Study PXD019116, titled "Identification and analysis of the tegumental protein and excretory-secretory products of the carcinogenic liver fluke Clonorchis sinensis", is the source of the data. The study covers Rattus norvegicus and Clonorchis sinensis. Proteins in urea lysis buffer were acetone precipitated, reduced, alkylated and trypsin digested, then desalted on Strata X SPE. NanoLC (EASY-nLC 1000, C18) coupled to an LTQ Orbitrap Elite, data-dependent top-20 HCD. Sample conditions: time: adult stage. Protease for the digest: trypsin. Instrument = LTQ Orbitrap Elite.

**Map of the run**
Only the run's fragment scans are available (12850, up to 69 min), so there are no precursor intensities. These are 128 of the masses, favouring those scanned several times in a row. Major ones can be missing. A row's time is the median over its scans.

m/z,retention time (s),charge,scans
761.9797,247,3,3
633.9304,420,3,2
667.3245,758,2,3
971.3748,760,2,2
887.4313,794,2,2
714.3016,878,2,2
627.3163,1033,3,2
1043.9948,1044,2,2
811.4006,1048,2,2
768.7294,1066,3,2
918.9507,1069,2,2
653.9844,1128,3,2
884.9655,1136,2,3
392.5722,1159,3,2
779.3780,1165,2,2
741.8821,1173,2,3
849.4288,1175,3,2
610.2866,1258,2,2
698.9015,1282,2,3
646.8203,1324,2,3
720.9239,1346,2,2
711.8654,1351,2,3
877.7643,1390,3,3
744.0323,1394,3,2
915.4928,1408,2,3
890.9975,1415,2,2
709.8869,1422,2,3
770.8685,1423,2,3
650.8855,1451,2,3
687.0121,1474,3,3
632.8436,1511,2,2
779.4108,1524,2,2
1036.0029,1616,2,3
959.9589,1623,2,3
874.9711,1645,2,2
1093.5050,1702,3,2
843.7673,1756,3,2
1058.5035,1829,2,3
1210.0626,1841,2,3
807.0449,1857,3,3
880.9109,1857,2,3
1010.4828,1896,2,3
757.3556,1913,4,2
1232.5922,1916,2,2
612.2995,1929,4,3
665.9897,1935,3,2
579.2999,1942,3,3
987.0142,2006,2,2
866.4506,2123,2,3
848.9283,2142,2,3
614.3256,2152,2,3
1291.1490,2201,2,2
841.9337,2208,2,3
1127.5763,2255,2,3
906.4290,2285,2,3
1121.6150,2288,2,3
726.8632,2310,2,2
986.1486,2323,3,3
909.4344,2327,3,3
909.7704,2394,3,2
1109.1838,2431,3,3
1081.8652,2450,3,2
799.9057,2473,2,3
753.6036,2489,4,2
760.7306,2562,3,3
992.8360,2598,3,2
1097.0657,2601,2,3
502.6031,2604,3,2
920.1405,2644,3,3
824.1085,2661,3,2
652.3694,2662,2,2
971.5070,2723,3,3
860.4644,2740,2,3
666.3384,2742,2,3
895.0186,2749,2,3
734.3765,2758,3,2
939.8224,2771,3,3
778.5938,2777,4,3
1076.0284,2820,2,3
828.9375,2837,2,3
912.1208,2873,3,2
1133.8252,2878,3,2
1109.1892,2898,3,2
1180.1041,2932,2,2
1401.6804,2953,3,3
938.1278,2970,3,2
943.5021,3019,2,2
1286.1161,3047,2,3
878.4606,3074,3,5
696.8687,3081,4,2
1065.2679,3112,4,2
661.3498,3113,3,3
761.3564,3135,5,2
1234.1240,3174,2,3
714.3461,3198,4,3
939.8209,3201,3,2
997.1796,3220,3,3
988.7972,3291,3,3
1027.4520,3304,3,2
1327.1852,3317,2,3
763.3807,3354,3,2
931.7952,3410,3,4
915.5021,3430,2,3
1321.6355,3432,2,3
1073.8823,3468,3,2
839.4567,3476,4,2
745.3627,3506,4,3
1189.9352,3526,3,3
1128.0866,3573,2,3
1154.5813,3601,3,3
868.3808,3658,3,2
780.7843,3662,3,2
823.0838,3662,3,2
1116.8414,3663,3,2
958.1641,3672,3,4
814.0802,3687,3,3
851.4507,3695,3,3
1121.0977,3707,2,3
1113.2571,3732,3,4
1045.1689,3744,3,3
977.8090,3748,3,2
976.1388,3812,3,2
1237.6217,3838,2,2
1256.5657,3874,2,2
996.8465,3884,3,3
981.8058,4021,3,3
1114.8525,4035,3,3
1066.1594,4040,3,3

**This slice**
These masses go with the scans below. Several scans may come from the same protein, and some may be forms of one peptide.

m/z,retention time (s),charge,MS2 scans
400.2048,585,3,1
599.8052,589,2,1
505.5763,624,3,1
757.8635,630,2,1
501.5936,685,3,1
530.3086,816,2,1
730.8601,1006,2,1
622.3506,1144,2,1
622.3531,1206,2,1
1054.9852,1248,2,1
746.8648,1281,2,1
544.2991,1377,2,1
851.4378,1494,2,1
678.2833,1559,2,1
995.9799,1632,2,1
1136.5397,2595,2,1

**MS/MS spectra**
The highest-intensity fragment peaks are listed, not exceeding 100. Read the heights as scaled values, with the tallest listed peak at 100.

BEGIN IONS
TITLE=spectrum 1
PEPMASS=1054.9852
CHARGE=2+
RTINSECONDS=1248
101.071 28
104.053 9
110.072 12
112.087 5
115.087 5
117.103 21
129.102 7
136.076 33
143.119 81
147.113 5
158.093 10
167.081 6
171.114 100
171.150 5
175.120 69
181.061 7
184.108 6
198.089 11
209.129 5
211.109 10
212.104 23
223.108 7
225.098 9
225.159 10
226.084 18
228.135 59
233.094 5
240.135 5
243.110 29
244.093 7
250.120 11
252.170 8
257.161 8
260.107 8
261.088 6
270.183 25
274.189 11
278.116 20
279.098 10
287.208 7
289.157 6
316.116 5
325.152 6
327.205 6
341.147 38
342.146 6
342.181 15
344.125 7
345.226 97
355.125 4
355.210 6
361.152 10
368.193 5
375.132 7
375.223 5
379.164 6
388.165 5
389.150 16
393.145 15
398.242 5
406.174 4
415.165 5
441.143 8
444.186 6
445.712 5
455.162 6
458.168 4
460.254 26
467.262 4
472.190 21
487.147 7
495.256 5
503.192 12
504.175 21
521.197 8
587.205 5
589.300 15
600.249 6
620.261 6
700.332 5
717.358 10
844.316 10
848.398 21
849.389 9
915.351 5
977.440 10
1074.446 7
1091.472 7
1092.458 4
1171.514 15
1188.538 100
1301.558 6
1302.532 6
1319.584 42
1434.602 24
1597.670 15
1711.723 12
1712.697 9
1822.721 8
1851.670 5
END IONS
Putative peptide: AVVQNYDMPNEMQEDAVR, probability 99%
From: Dynein light chain (CLF_107938, G7YHD7)
Ions assigned: 101.07 is imm. Q | 104.05 is imm. M | 112.09 is imm. R-NH3 | 136.08 is imm. Y | 143.12 is a2 | 158.09 is y1-NH3 | 171.11 is b2 | 175.12 is y1 | 184.11 is int(PN-CO) | 212.10 is int(PN) | 226.08 is int(NE-H2O) | 228.14 is int(VQ) | 243.11 is int(QN) | 244.09 is int(NE) | 250.12 is int(NY-CO) | 252.17 is b3-H2O | 257.16 is y2-NH3 | 260.11 is int(MQ) | 270.18 is b3 | 274.19 is y2 | 278.12 is int(NY) | 279.10 is int(YD) | 316.12 is int(EDA) | 327.21 is int(VVQ) | 341.15 is int(PNE) | 342.18 is int(VQN) | 345.23 is y3 | 375.13 is int(NEM) | 389.15 is int(EMQ) | 393.15 is int(NYD) | 398.24 is b4 | 406.17 is int(QNY) | 460.25 is y4 | 472.19 is int(MPNE) | 495.26 is b5-NH3 | 503.19 is int(NEMQ) | 504.18 is int(MQED) | 589.30 is y5 | 600.25 is int(PNEMQ) | 700.33 is y6-NH3 | 717.36 is y6 | 848.40 is y7 | 977.44 is y8 | 1171.51 is y10-NH3 | 1188.54 is y10 | 1301.56 is y11-H2O | 1319.58 is y11 | 1434.60 is y12 | 1597.67 is y13 | 1711.72 is y14

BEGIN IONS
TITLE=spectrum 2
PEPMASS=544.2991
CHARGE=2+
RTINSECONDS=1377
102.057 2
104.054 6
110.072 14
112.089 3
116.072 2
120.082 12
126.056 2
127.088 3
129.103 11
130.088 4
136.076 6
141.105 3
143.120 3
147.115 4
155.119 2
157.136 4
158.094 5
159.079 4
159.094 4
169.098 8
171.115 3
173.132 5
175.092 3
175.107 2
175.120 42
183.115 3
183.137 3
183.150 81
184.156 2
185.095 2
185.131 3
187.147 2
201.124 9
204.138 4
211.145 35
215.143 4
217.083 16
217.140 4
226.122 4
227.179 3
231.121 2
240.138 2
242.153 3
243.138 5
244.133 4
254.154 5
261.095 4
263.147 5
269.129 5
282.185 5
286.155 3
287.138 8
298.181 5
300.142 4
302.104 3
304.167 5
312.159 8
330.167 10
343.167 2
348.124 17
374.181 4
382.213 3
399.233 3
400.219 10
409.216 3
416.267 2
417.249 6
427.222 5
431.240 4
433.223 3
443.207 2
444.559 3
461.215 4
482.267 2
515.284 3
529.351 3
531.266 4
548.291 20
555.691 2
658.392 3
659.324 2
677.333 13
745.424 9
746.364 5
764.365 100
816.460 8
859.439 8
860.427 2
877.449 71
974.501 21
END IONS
Putative peptide: IPLSEMLER, probability 99%
From: Mitochondrial-processing peptidase subunit beta (CLF_101625, G7Y663)
Ions assigned: 102.06 is imm. E | 104.05 is imm. M | 112.09 is imm. R-NH3 | 158.09 is y1-NH3 | 175.12 is y1 | 183.12 is int(LS-H2O) | 183.15 is a2 | 184.16 is a2 isotope | 201.12 is int(LS) | 211.15 is b2 | 217.08 is int(SE) | 243.14 is int(LE) | 286.16 is y2-H2O | 287.14 is y2-NH3 | 304.17 is y2 | 330.17 is y5-H2O^2+ | 348.12 is int(SEM) | 399.23 is y3-H2O | 400.22 is y3-NH3 | 417.25 is y3 | 427.22 is int(PLSE) | 531.27 is y4-NH3 | 548.29 is y4 | 659.32 is y5-H2O | 677.33 is y5 | 764.37 is y6 | 859.44 is y7-H2O | 860.43 is y7-NH3 | 877.45 is y7 | 974.50 is y8

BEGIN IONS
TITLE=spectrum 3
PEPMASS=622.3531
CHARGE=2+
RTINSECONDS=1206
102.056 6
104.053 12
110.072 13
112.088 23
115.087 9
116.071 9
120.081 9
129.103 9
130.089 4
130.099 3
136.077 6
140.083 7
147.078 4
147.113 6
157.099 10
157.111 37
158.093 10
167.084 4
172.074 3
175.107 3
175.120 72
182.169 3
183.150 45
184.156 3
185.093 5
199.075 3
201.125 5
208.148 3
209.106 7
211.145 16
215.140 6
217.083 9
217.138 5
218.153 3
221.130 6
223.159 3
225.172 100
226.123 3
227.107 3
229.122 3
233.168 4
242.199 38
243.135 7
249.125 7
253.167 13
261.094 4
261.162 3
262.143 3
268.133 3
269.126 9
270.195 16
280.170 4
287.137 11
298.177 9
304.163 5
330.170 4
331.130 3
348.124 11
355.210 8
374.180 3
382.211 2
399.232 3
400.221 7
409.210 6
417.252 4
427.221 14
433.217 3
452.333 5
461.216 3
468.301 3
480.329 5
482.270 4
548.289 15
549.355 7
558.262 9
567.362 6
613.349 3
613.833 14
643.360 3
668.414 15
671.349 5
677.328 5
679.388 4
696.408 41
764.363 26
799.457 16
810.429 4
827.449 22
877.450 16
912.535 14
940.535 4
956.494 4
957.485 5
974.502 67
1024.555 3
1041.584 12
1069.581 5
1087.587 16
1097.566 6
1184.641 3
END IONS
Against scan 2, this peptide measures about 156.11 Da heavier. Recurring here: that scan's y1, y2, y3, y4, y5, y6, y7 and y8.
Putative peptide: RIPLSEMLER, probability 99%
From: Mitochondrial-processing peptidase subunit beta (CLF_101625, G7Y663)
Ions assigned: 102.06 is imm. E | 104.05 is imm. M | 112.09 is imm. R-NH3 | 157.11 is y1-H2O | 158.09 is y1-NH3 | 175.12 is y1 | 183.15 is int(IP-CO) | 201.13 is int(LS) | 211.15 is int(IP) | 215.14 is int(LE-CO) | 217.08 is int(SE) | 242.20 is a2 | 243.14 is int(LE) | 253.17 is b2-NH3 | 261.09 is int(EM) | 270.20 is b2 | 287.14 is y2-NH3 | 298.18 is int(PLS) | 304.16 is y2 | 330.17 is int(LSE) | 348.12 is int(SEM) | 374.18 is int(EML) | 399.23 is y3-H2O | 400.22 is y3-NH3 | 417.25 is y3 | 427.22 is int(PLSE) | 452.33 is a4 | 480.33 is b4 | 548.29 is y4 | 549.36 is b5-H2O | 558.26 is int(PLSEM) | 567.36 is b5 | 613.35 is parent-H2O^2+ | 613.83 is parent-NH3^2+ | 668.41 is a6 | 671.35 is int(PLSEML) | 677.33 is y5 | 679.39 is b6-NH3 | 696.41 is b6 | 764.36 is y6 | 799.46 is a7 | 810.43 is b7-NH3 | 827.45 is b7 | 877.45 is y7 | 912.54 is a8 | 940.54 is b8 | 956.49 is y8-H2O | 957.49 is y8-NH3 | 974.50 is y8 | 1041.58 is a9 | 1069.58 is b9 | 1087.59 is y9

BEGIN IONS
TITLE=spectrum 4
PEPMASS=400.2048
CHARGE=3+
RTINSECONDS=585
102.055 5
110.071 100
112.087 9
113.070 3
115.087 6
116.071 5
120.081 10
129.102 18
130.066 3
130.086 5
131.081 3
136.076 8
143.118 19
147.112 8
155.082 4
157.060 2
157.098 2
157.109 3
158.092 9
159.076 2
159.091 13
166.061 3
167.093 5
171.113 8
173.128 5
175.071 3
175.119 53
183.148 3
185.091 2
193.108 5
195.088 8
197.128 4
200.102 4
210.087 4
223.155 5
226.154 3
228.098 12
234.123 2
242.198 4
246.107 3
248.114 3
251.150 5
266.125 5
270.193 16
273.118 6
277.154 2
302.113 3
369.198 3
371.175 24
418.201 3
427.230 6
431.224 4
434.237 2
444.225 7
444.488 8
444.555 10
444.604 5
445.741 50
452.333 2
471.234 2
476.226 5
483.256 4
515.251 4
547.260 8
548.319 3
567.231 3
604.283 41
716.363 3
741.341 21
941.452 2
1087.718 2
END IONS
Putative peptide: VASSIHGAWDR, probability 99%
From: Mitochondrial-processing peptidase subunit beta (CLF_101625, G7Y663)
Ions assigned: 110.07 is imm. H | 112.09 is imm. R-NH3 | 131.08 is int(AS-CO) | 143.12 is a2 | 157.06 is int(SS-H2O) | 157.11 is y1-H2O | 158.09 is y1-NH3 | 159.08 is int(AS) | 159.09 is imm. W | 167.09 is int(HG-CO) | 171.11 is b2 | 175.07 is int(SS) | 175.12 is y1 | 195.09 is int(HG) | 223.16 is int(IH-CO) | 228.10 is int(ASS-H2O) | 246.11 is int(ASS) | 251.15 is int(IH) | 266.13 is int(HGA) | 273.12 is y2-NH3 | 302.11 is int(WD) | 371.18 is y6^2+ | 471.23 is y8^2+ | 476.23 is y3 | 547.26 is y4 | 604.28 is y5 | 741.34 is y6 | 941.45 is y8

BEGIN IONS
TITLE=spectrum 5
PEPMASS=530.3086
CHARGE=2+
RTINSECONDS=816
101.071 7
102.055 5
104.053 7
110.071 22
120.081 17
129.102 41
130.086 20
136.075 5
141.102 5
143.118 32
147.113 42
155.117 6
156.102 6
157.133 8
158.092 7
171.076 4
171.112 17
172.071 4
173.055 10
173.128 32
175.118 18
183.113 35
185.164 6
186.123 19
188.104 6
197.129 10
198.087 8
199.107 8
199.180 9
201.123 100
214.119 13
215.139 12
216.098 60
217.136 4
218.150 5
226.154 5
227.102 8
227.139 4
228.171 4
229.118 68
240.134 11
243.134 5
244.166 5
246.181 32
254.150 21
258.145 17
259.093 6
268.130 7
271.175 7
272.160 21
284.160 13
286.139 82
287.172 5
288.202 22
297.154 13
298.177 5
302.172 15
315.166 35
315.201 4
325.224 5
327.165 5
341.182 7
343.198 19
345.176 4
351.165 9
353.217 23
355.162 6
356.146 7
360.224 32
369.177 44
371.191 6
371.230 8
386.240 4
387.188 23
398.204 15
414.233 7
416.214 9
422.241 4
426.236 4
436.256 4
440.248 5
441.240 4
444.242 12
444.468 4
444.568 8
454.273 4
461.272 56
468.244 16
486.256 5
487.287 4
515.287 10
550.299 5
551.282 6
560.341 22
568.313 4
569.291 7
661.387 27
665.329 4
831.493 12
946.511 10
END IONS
Putative peptide: IDGLTVTNVK, probability 99%
From: Mitochondrial-processing peptidase subunit beta (CLF_101625, G7Y663)
Ions assigned: 129.10 is y1-H2O | 130.09 is y1-NH3 | 147.11 is y1 | 201.12 is a2 | 228.17 is y2-H2O | 229.12 is b2 | 246.18 is y2 | 258.15 is a3 | 268.13 is b3-H2O | 272.16 is y5-NH3^2+ | 284.16 is int(TVT-H2O) | 286.14 is b3 | 297.15 is int(VTN-H2O) | 302.17 is int(TVT) | 315.17 is int(VTN) | 343.20 is y3-NH3 | 360.22 is y3 | 371.23 is int(GLTV) | 387.19 is int(DGLT) | 414.23 is int(VTNV) | 416.21 is int(TVTN) | 444.24 is y4-NH3 | 461.27 is y4 | 560.34 is y5 | 661.39 is y6 | 831.49 is y8 | 946.51 is y9

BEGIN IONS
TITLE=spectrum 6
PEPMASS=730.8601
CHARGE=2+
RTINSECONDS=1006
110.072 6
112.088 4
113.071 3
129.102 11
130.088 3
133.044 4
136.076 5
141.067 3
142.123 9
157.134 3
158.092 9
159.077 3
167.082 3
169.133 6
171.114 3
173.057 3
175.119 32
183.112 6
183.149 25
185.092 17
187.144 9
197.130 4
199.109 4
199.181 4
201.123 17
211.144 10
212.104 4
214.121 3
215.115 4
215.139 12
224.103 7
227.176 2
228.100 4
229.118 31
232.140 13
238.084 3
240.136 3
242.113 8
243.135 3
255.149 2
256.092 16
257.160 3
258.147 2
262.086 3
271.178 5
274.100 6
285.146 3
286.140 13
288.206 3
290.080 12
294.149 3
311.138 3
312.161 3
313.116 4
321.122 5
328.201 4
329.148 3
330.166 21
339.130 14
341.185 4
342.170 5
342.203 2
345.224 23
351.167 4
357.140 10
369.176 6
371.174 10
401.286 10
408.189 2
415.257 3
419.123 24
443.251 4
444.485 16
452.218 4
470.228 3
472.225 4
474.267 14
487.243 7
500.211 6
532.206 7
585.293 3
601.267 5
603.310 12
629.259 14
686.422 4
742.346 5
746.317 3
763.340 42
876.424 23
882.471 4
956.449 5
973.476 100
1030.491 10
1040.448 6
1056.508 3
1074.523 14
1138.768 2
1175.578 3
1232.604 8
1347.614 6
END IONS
Putative peptide: LDGTTPIC[Carbamidomethyl]EEIGR, probability 99%
From: Mitochondrial-processing peptidase subunit beta (CLF_101625, G7Y663)
Ions assigned: 112.09 is imm. R-NH3 | 133.04 is imm. C(cam) | 141.07 is int(GT-H2O) | 158.09 is y1-NH3 | 159.08 is int(GT) | 171.11 is int(IG) | 173.06 is int(DG) | 175.12 is y1 | 183.15 is int(PI-CO) | 199.11 is int(TP) | 201.12 is a2 | 211.14 is int(PI) | 215.12 is y2-NH3 | 215.14 is int(EI-CO) | 229.12 is b2 | 232.14 is y2 | 243.14 is int(EI) | 258.15 is a3 | 262.09 is int(C[Carbamidomethyl]E-CO) | 286.14 is b3 | 290.08 is int(C[Carbamidomethyl]E) | 328.20 is y3-NH3 | 345.22 is y3 | 369.18 is b4-H2O | 371.17 is int(PIC[Carbamidomethyl]) | 419.12 is int(C[Carbamidomethyl]EE) | 470.23 is b5-H2O | 472.23 is int(TPIC[Carbamidomethyl]) | 474.27 is y4 | 487.24 is y8^2+ | 532.21 is int(IC[Carbamidomethyl]EE) | 585.29 is b6 | 603.31 is y5 | 629.26 is int(PIC[Carbamidomethyl]EE) | 742.35 is int(PIC[Carbamidomethyl]EEI) | 746.32 is y6-NH3 | 763.34 is y6 | 876.42 is y7 | 956.45 is y8-NH3 | 973.48 is y8 | 1056.51 is y9-H2O | 1074.52 is y9 | 1175.58 is y10 | 1232.60 is y11 | 1347.61 is y12

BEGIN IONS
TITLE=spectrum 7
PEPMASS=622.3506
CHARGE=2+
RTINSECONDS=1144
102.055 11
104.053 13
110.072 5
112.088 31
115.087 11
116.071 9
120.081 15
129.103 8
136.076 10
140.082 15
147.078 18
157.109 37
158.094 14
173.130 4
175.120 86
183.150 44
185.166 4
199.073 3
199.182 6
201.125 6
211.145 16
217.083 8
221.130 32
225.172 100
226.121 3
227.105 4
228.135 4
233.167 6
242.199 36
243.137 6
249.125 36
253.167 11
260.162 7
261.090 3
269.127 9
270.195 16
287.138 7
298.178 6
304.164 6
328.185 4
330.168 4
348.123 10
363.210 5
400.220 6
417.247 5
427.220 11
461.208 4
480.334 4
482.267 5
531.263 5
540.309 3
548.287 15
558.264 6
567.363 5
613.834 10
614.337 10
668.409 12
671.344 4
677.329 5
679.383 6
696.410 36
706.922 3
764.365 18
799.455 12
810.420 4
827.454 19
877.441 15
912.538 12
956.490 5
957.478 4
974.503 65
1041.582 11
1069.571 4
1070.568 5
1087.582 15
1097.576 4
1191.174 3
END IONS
The same precursor as scan 3. Recurring here: that scan's y2, y3, y4, y5, y6, y7, y8 and y9.
Putative peptide: RIPLSEMLER, probability 99%
From: Mitochondrial-processing peptidase subunit beta (CLF_101625, G7Y663)
Ions assigned: 102.06 is imm. E | 104.05 is imm. M | 112.09 is imm. R-NH3 | 157.11 is y1-H2O | 158.09 is y1-NH3 | 173.13 is int(LS-CO) | 175.12 is y1 | 183.15 is int(IP-CO) | 199.07 is int(SE-H2O) | 201.13 is int(LS) | 211.15 is int(IP) | 217.08 is int(SE) | 242.20 is a2 | 243.14 is int(LE) | 253.17 is b2-NH3 | 261.09 is int(EM) | 270.20 is b2 | 287.14 is y2-NH3 | 298.18 is int(PLS) | 304.16 is y2 | 330.17 is y5-H2O^2+ | 348.12 is int(SEM) | 400.22 is y3-NH3 | 417.25 is y3 | 427.22 is int(PLSE) | 461.21 is int(LSEM) | 480.33 is b4 | 531.26 is y4-NH3 | 548.29 is y4 | 558.26 is int(PLSEM) | 567.36 is b5 | 613.83 is parent-NH3^2+ | 614.34 is parent-NH3^2+ isotope | 668.41 is a6 | 671.34 is int(PLSEML) | 677.33 is y5 | 679.38 is b6-NH3 | 696.41 is b6 | 764.37 is y6 | 799.46 is a7 | 810.42 is b7-NH3 | 827.45 is b7 | 877.44 is y7 | 956.49 is y8-H2O | 957.48 is y8-NH3 | 974.50 is y8 | 1041.58 is a9 | 1069.57 is b9 | 1070.57 is y9-NH3 | 1087.58 is y9

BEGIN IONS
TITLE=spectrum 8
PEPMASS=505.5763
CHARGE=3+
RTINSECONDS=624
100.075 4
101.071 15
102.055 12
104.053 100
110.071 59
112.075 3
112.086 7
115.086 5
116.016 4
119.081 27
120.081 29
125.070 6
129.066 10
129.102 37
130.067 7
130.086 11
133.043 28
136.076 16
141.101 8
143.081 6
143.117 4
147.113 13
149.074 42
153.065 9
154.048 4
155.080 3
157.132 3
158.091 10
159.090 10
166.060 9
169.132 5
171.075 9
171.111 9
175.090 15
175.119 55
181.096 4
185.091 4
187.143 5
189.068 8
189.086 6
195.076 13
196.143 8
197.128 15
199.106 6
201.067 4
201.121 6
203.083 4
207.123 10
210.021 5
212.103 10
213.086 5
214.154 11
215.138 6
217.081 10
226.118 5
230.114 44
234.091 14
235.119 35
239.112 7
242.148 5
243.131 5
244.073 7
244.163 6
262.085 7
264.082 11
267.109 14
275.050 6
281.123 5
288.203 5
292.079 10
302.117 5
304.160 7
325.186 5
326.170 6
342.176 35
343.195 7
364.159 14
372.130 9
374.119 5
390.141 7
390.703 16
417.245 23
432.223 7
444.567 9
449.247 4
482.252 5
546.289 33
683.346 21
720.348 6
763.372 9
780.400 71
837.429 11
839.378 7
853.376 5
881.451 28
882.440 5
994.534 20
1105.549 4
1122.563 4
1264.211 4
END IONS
Putative peptide: MC[Carbamidomethyl]TQITPHEIER, probability 99%
From: Mitochondrial-processing peptidase subunit beta (CLF_101625, G7Y663)
Ions assigned: 101.07 is imm. Q | 102.06 is imm. E | 104.05 is imm. M | 110.07 is imm. H | 112.09 is imm. R-NH3 | 133.04 is imm. C(cam) | 158.09 is y1-NH3 | 175.12 is y1 | 264.08 is a2 | 292.08 is b2 | 304.16 is y2 | 325.19 is int(TQI-H2O) | 342.18 is y5^2+ | 343.20 is int(TQI) | 364.16 is int(PHE) | 372.13 is int(C[Carbamidomethyl]TQ-H2O) | 390.14 is int(C[Carbamidomethyl]TQ) | 390.70 is y6^2+ | 417.25 is y3 | 432.22 is y7-H2O^2+ | 449.25 is int(ITPH) | 546.29 is y4 | 683.35 is y5 | 763.37 is y6-NH3 | 780.40 is y6 | 881.45 is y7 | 994.53 is y8

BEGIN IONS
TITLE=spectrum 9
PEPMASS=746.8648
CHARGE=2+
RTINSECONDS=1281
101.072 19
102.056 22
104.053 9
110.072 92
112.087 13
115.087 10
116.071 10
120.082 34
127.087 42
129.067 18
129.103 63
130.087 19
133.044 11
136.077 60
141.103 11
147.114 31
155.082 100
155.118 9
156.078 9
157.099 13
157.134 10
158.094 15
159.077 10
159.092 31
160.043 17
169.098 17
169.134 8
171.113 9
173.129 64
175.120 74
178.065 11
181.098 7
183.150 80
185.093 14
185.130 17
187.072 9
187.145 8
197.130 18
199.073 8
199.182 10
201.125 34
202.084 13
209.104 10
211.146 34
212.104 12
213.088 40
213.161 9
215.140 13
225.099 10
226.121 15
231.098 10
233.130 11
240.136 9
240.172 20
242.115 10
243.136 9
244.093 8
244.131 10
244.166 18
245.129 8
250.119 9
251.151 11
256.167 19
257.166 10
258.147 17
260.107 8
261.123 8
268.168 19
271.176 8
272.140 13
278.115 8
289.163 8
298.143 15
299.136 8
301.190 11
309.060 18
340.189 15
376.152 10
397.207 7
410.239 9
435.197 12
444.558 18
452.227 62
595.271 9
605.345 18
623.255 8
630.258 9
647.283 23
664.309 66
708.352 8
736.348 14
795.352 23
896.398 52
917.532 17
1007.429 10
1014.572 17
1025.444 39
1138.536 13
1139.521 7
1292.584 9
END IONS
Putative peptide: SLGPIETMPDYNR, probability 99%
From: Mitochondrial-processing peptidase subunit beta (CLF_101625, G7Y663)
Ions assigned: 102.06 is imm. E | 104.05 is imm. M | 112.09 is imm. R-NH3 | 136.08 is imm. Y | 158.09 is y1-NH3 | 173.13 is a2 | 175.12 is y1 | 201.13 is b2 | 240.14 is b3-H2O | 258.15 is b3 | 268.17 is int(LGP) | 272.14 is y2-NH3 | 289.16 is y2 | 340.19 is int(PIE) | 376.15 is int(PDY) | 435.20 is y3-NH3 | 452.23 is y3 | 647.28 is y5-NH3 | 664.31 is y5 | 795.35 is y6 | 896.40 is y7 | 1007.43 is y8-H2O | 1025.44 is y8 | 1138.54 is y9

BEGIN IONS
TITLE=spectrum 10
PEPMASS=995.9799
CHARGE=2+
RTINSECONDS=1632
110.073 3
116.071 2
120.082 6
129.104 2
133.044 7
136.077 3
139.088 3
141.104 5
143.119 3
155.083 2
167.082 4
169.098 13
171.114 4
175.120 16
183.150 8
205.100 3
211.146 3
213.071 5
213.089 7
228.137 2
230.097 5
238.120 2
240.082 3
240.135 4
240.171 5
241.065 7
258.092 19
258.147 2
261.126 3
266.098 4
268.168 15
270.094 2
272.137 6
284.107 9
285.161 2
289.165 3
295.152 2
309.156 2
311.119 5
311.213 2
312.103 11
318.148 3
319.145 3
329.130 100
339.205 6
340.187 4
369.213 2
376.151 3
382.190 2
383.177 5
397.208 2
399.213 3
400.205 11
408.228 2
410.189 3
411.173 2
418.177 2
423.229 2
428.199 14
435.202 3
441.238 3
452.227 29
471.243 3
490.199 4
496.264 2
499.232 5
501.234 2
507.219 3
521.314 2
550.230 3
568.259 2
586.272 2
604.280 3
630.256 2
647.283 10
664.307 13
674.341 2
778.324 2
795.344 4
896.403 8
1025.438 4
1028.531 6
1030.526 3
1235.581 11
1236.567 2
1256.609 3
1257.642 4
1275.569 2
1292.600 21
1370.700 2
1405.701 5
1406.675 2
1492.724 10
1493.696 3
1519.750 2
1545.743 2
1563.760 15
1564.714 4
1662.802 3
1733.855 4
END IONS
Relative to scan 9, this peptide measures about 498.23 Da heavier. The peaks in common include scan 9's y1, y2, y3, y5, y6, y7 and y8.
Putative peptide: C[Carbamidomethyl]PAVASLGPIETMPDYNR, probability 99%
From: Mitochondrial-processing peptidase subunit beta (CLF_101625, G7Y663)
Ions assigned: 133.04 is a1 | 136.08 is imm. Y | 141.10 is int(PA-CO) | 143.12 is int(AV-CO) | 155.08 is int(GP) | 169.10 is int(PA) | 171.11 is int(AV) | 175.12 is y1 | 183.15 is int(PI-CO) | 211.15 is int(PI) | 213.09 is int(PD) | 230.10 is a2 | 240.08 is b2-H2O | 240.14 is int(VAS-H2O) | 258.09 is b2 | 258.15 is int(VAS) | 268.17 is int(PAV) | 272.14 is y2-NH3 | 289.17 is y2 | 311.12 is b3-H2O | 329.13 is b3 | 339.21 is int(PAVA) | 340.19 is int(PIE) | 376.15 is int(PDY) | 397.21 is int(GPIE) | 400.21 is a4 | 410.19 is b4-H2O | 428.20 is b4 | 435.20 is y3-NH3 | 441.24 is int(PIET) | 452.23 is y3 | 471.24 is a5 | 490.20 is int(PDYN) | 499.23 is b5 | 550.23 is y4-NH3 | 568.26 is b6-H2O | 586.27 is b6 | 647.28 is y5-NH3 | 664.31 is y5 | 778.32 is y6-NH3 | 795.34 is y6 | 896.40 is y7 | 1025.44 is y8 | 1235.58 is y10 | 1275.57 is y11-NH3 | 1292.60 is y11 | 1405.70 is y12 | 1406.68 is b14-H2O | 1492.72 is y13 | 1545.74 is y14-H2O | 1563.76 is y14 | 1662.80 is y15 | 1733.86 is y16

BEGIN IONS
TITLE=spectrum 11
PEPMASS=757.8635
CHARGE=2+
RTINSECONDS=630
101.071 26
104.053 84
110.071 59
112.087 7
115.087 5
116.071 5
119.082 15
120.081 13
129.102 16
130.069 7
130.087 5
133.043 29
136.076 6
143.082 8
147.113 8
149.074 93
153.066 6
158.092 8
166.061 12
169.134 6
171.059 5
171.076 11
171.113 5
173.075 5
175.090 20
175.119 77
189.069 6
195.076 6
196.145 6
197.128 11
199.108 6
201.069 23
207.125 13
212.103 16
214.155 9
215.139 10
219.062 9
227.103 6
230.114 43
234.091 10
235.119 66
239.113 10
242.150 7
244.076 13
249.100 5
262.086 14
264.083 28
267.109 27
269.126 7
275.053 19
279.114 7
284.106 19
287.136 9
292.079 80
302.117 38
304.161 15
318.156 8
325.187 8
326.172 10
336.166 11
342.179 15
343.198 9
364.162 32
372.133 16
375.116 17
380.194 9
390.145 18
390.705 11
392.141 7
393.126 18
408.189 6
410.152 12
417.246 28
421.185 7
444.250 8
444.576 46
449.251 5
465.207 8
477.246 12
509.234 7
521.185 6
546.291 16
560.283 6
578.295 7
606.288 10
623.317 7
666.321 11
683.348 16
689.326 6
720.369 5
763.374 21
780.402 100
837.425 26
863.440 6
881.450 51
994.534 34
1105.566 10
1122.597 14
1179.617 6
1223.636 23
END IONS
The same neutral mass as scan 8, in a different charge state and at about the same time. Shared peaks include scan 8's y2, y3, y4, y5, y6, y6^2+, y7 and y8.
Putative peptide: MC[Carbamidomethyl]TQITPHEIER, probability 99%
From: Mitochondrial-processing peptidase subunit beta (CLF_101625, G7Y663)
Ions assigned: 101.07 is imm. Q | 104.05 is imm. M | 110.07 is imm. H | 112.09 is imm. R-NH3 | 133.04 is imm. C(cam) | 158.09 is y1-NH3 | 171.11 is int(TP-CO) | 175.12 is y1 | 197.13 is int(IT-H2O) | 199.11 is int(TP) | 207.13 is int(PH-CO) | 212.10 is int(TQ-H2O) | 214.16 is int(QI-CO) | 215.14 is int(IT) | 230.11 is int(TQ) | 234.09 is int(C[Carbamidomethyl]T-CO) | 235.12 is int(PH) | 239.11 is int(HE-CO) | 242.15 is int(QI) | 244.08 is int(C[Carbamidomethyl]T-H2O) | 249.10 is int(HE-H2O) | 262.09 is int(C[Carbamidomethyl]T) | 264.08 is a2 | 267.11 is int(HE) | 287.14 is y2-NH3 | 292.08 is b2 | 304.16 is y2 | 318.16 is int(TPH-H2O) | 325.19 is int(TQI-H2O) | 336.17 is int(TPH) | 343.20 is int(TQI) | 364.16 is int(PHE) | 372.13 is int(C[Carbamidomethyl]TQ-H2O) | 375.12 is b3-H2O | 380.19 is int(HEI) | 390.15 is int(C[Carbamidomethyl]TQ) | 390.71 is y6^2+ | 393.13 is b3 | 417.25 is y3 | 449.25 is int(ITPH) | 465.21 is int(TPHE) | 477.25 is int(PHEI) | 509.23 is int(HEIE) | 521.19 is b4 | 546.29 is y4 | 606.29 is b10^2+ | 666.32 is y5-NH3 | 683.35 is y5 | 763.37 is y6-NH3 | 780.40 is y6 | 863.44 is y7-H2O | 881.45 is y7 | 994.53 is y8 | 1105.57 is y9-NH3 | 1122.60 is y9 | 1223.64 is y10

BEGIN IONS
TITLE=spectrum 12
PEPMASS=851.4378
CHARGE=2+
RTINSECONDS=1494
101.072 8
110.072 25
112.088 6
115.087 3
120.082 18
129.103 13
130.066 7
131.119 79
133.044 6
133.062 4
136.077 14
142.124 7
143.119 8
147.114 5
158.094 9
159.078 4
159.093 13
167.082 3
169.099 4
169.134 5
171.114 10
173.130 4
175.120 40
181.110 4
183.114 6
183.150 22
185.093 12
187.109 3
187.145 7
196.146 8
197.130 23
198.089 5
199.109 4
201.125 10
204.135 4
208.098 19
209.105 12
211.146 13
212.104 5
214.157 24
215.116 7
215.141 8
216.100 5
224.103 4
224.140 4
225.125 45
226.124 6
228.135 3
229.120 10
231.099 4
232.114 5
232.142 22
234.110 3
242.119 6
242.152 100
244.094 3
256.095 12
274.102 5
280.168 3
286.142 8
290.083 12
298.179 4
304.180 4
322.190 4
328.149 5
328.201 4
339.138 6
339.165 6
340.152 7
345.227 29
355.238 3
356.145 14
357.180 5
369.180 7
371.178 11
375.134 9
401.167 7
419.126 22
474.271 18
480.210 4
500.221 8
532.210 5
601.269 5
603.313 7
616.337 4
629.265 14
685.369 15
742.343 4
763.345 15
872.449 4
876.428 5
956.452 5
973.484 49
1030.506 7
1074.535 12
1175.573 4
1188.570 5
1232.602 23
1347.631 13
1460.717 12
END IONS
Against scan 6, the neutral mass is about 241.16 Da heavier. The peaks in common include scan 6's y5, y6, y7, y8, y9, y10, y11 and y12.
Putative peptide: LQLDGTTPIC[Carbamidomethyl]EEIGR, probability 99%
From: Mitochondrial-processing peptidase subunit beta (CLF_101625, G7Y663)
Ions assigned: 101.07 is imm. Q | 112.09 is imm. R-NH3 | 133.04 is imm. C(cam) | 158.09 is y1-NH3 | 175.12 is y1 | 214.16 is a2 | 215.12 is y2-NH3 | 224.14 is b2-H2O | 225.13 is b2-NH3 | 232.14 is y2 | 242.15 is b2 | 286.14 is int(LDG) | 328.20 is y3-NH3 | 345.23 is y3 | 355.24 is b3 | 357.18 is int(QLD) | 371.18 is int(PIC[Carbamidomethyl]) | 419.13 is int(C[Carbamidomethyl]EE) | 474.27 is y4 | 500.22 is int(PIC[Carbamidomethyl]E) | 532.21 is int(IC[Carbamidomethyl]EE) | 603.31 is y5 | 629.27 is int(PIC[Carbamidomethyl]EE) | 763.35 is y6 | 876.43 is y7 | 956.45 is y8-NH3 | 973.48 is y8 | 1074.54 is y9 | 1175.57 is y10 | 1232.60 is y11 | 1347.63 is y12 | 1460.72 is y13

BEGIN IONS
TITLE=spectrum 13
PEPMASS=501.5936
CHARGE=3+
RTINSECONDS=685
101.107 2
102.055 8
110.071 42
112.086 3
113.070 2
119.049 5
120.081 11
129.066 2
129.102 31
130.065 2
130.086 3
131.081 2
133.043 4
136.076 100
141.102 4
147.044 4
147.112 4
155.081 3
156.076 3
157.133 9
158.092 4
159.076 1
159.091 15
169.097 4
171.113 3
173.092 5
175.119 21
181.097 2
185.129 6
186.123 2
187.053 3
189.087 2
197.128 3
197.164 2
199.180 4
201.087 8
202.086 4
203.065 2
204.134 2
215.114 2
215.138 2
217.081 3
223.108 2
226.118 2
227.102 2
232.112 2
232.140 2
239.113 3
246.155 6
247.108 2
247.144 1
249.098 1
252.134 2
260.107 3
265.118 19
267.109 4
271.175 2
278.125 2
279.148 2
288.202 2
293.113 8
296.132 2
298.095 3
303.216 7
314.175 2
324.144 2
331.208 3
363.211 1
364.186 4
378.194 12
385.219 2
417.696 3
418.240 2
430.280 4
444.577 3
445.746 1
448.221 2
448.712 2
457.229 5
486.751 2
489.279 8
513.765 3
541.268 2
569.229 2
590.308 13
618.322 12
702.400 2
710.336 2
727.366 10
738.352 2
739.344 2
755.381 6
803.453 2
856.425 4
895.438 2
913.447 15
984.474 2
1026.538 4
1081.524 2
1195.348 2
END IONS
Putative peptide: KYEPAWHC[Carbamidomethyl]VVGR picked at isotope +1, probability 99%
From: Dynein light chain (CLF_107938, G7YHD7)
Ions assigned: 101.11 is a1 | 102.06 is imm. E | 110.07 is imm. H | 112.09 is imm. R-NH3 | 133.04 is imm. C(cam) | 136.08 is imm. Y | 141.10 is int(PA-CO) | 158.09 is y1-NH3 | 159.09 is imm. W | 169.10 is int(PA) | 175.12 is y1 | 215.11 is y2-NH3 | 227.10 is int(EP) | 232.11 is int(C[Carbamidomethyl]V-CO) | 232.14 is y2 | 260.11 is int(C[Carbamidomethyl]V) | 265.12 is int(YE-CO) | 293.11 is int(YE) | 298.10 is int(HC[Carbamidomethyl]) | 324.14 is int(WH) | 331.21 is y3 | 364.19 is y6^2+ | 430.28 is y4 | 448.71 is y7-NH3^2+ | 457.23 is y7^2+ | 541.27 is y9^2+ | 590.31 is y5 | 710.34 is y6-NH3 | 727.37 is y6 | 913.45 is y7 | 984.47 is y8 | 1081.52 is y9

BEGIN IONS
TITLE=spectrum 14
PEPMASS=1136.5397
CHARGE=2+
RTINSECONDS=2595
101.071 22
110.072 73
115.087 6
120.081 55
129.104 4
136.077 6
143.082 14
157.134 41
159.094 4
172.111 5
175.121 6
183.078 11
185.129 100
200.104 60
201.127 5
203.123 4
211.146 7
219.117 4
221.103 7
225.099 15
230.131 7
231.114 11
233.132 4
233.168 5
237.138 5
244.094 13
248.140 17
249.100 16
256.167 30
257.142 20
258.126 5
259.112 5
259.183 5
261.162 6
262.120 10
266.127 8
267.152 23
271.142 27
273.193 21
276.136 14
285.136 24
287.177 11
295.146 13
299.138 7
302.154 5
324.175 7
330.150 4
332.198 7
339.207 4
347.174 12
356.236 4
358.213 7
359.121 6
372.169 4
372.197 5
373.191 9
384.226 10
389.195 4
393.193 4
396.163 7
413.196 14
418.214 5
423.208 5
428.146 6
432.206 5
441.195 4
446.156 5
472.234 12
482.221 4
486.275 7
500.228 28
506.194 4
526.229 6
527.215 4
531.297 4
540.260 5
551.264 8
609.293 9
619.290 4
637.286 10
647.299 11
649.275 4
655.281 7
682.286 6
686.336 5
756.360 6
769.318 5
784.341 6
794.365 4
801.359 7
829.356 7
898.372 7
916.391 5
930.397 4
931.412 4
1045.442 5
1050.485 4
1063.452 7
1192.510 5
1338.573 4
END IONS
Putative peptide: no reliable match

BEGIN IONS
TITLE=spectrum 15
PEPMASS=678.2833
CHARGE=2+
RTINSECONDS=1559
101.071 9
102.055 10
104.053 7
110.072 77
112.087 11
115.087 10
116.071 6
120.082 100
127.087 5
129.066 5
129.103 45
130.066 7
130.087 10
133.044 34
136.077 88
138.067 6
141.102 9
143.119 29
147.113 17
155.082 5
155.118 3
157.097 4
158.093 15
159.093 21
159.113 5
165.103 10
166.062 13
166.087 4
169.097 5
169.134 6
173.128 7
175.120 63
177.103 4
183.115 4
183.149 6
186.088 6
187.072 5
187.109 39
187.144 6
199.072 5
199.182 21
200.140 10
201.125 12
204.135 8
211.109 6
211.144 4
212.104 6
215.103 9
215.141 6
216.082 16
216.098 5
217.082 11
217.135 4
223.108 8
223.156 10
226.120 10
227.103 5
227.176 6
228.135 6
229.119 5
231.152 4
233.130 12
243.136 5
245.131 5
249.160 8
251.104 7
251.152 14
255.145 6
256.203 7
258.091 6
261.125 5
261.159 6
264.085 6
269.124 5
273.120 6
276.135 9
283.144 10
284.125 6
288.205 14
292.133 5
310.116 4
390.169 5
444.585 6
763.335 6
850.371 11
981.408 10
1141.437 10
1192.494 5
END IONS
Putative peptide: DVC[Carbamidomethyl]MSYFYDR, probability 60%; alternatively something else, probability 40%
From: Mitochondrial-processing peptidase subunit beta (CLF_101625, G7Y663), if the peptide is right
Ions assigned: 104.05 is imm. M | 112.09 is imm. R-NH3 | 120.08 is imm. F | 133.04 is imm. C(cam) | 136.08 is imm. Y | 158.09 is y1-NH3 | 175.12 is y1 | 187.11 is a2 | 215.10 is b2 | 273.12 is y2-NH3 | 763.34 is y5 | 850.37 is y6 | 981.41 is y7 | 1141.44 is y8

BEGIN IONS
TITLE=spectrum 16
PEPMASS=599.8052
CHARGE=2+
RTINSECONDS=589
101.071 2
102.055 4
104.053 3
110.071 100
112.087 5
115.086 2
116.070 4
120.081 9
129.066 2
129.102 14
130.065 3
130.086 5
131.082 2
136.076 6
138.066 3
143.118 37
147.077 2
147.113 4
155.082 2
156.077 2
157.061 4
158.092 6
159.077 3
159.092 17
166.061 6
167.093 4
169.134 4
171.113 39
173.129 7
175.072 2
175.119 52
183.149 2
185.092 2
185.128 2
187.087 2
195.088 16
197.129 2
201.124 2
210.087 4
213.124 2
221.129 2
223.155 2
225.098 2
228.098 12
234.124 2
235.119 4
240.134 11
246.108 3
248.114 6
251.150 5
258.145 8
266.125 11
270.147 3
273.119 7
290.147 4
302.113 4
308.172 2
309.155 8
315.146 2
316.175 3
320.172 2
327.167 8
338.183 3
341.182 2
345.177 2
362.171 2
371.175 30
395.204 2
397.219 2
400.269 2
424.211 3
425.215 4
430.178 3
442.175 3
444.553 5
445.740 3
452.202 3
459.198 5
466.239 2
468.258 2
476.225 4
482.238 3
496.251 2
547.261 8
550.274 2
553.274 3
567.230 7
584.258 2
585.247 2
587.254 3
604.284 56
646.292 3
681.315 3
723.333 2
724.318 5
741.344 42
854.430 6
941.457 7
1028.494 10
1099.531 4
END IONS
Same neutral mass as scan 4, at another charge and at about the same time. Shared peaks include scan 4's b2, y1, y3, y4, y5, y6, y6^2+ and y8.
Putative peptide: VASSIHGAWDR, probability 99%
From: Mitochondrial-processing peptidase subunit beta (CLF_101625, G7Y663)
Ions assigned: 101.07 is int(GA-CO) | 110.07 is imm. H | 112.09 is imm. R-NH3 | 129.07 is int(GA) | 131.08 is int(AS-CO) | 143.12 is a2 | 147.08 is int(SS-CO) | 157.06 is int(SS-H2O) | 158.09 is y1-NH3 | 159.08 is int(AS) | 159.09 is imm. W | 167.09 is int(HG-CO) | 171.11 is b2 | 173.13 is int(SI-CO) | 175.07 is int(SS) | 175.12 is y1 | 195.09 is int(HG) | 201.12 is int(SI) | 223.16 is int(IH-CO) | 228.10 is int(ASS-H2O) | 240.13 is b3-H2O | 246.11 is int(ASS) | 251.15 is int(IH) | 258.15 is b3 | 266.13 is int(HGA) | 273.12 is y2-NH3 | 290.15 is y2 | 302.11 is int(WD) | 308.17 is int(IHG) | 315.15 is int(GAW) | 320.17 is int(SIH-H2O) | 327.17 is b4-H2O | 338.18 is int(SIH) | 345.18 is b4 | 362.17 is y6-H2O^2+ | 371.18 is y6^2+ | 395.20 is int(SIHG) | 425.22 is int(SSIH) | 452.20 is int(HGAW) | 459.20 is y3-NH3 | 476.23 is y3 | 547.26 is y4 | 550.27 is y10^2+ | 587.25 is y5-NH3 | 604.28 is y5 | 723.33 is y6-H2O | 724.32 is y6-NH3 | 741.34 is y6 | 854.43 is y7 | 941.46 is y8 | 1028.49 is y9 | 1099.53 is y10

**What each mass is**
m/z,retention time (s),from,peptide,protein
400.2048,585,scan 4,VASSIHGAWDR,Mitochondrial-processing peptidase subunit beta (G7Y663)
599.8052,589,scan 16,VASSIHGAWDR,Mitochondrial-processing peptidase subunit beta (G7Y663)
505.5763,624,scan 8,MC[Carbamidomethyl]TQITPHEIER,Mitochondrial-processing peptidase subunit beta (G7Y663)
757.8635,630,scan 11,MC[Carbamidomethyl]TQITPHEIER,Mitochondrial-processing peptidase subunit beta (G7Y663)
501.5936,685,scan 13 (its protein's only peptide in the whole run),KYEPAWHC[Carbamidomethyl]VVGR picked at isotope +1,Dynein light chain (G7YHD7) (rests on one peptide)
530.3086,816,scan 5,IDGLTVTNVK,Mitochondrial-processing peptidase subunit beta (G7Y663)
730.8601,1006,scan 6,LDGTTPIC[Carbamidomethyl]EEIGR,Mitochondrial-processing peptidase subunit beta (G7Y663)
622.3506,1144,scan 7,RIPLSEMLER,Mitochondrial-processing peptidase subunit beta (G7Y663)
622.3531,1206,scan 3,RIPLSEMLER,Mitochondrial-processing peptidase subunit beta (G7Y663)
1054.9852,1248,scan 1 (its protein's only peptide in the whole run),AVVQNYDMPNEMQEDAVR,Dynein light chain (G7YHD7) (rests on one peptide)
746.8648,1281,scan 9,SLGPIETMPDYNR,Mitochondrial-processing peptidase subunit beta (G7Y663)
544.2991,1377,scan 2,IPLSEMLER,Mitochondrial-processing peptidase subunit beta (G7Y663)
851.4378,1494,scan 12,LQLDGTTPIC[Carbamidomethyl]EEIGR,Mitochondrial-processing peptidase subunit beta (G7Y663)
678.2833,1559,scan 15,DVC[Carbamidomethyl]MSYFYDR (uncertain),"Mitochondrial-processing peptidase subunit beta (G7Y663), if the peptide is right"
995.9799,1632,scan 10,C[Carbamidomethyl]PAVASLGPIETMPDYNR,Mitochondrial-processing peptidase subunit beta (G7Y663)
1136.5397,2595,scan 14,no label,-

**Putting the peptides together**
- Scans 1 and 13: 2 peptides of Dynein light chain (CLF_107938, G7YHD7). These scans cover residues 6-23 and 49-60 of its 137 residues.
- Scans 2, 3, 4, 5, 6, 7, 8, 9, 10, 11, 12 and 16: 9 peptides of Mitochondrial-processing peptidase subunit beta (CLF_101625, G7Y663). These scans cover residues 300-310, 373-384, 395-409, 417-436 and 447-464 of its 474 residues. Scan 15 may belong here too.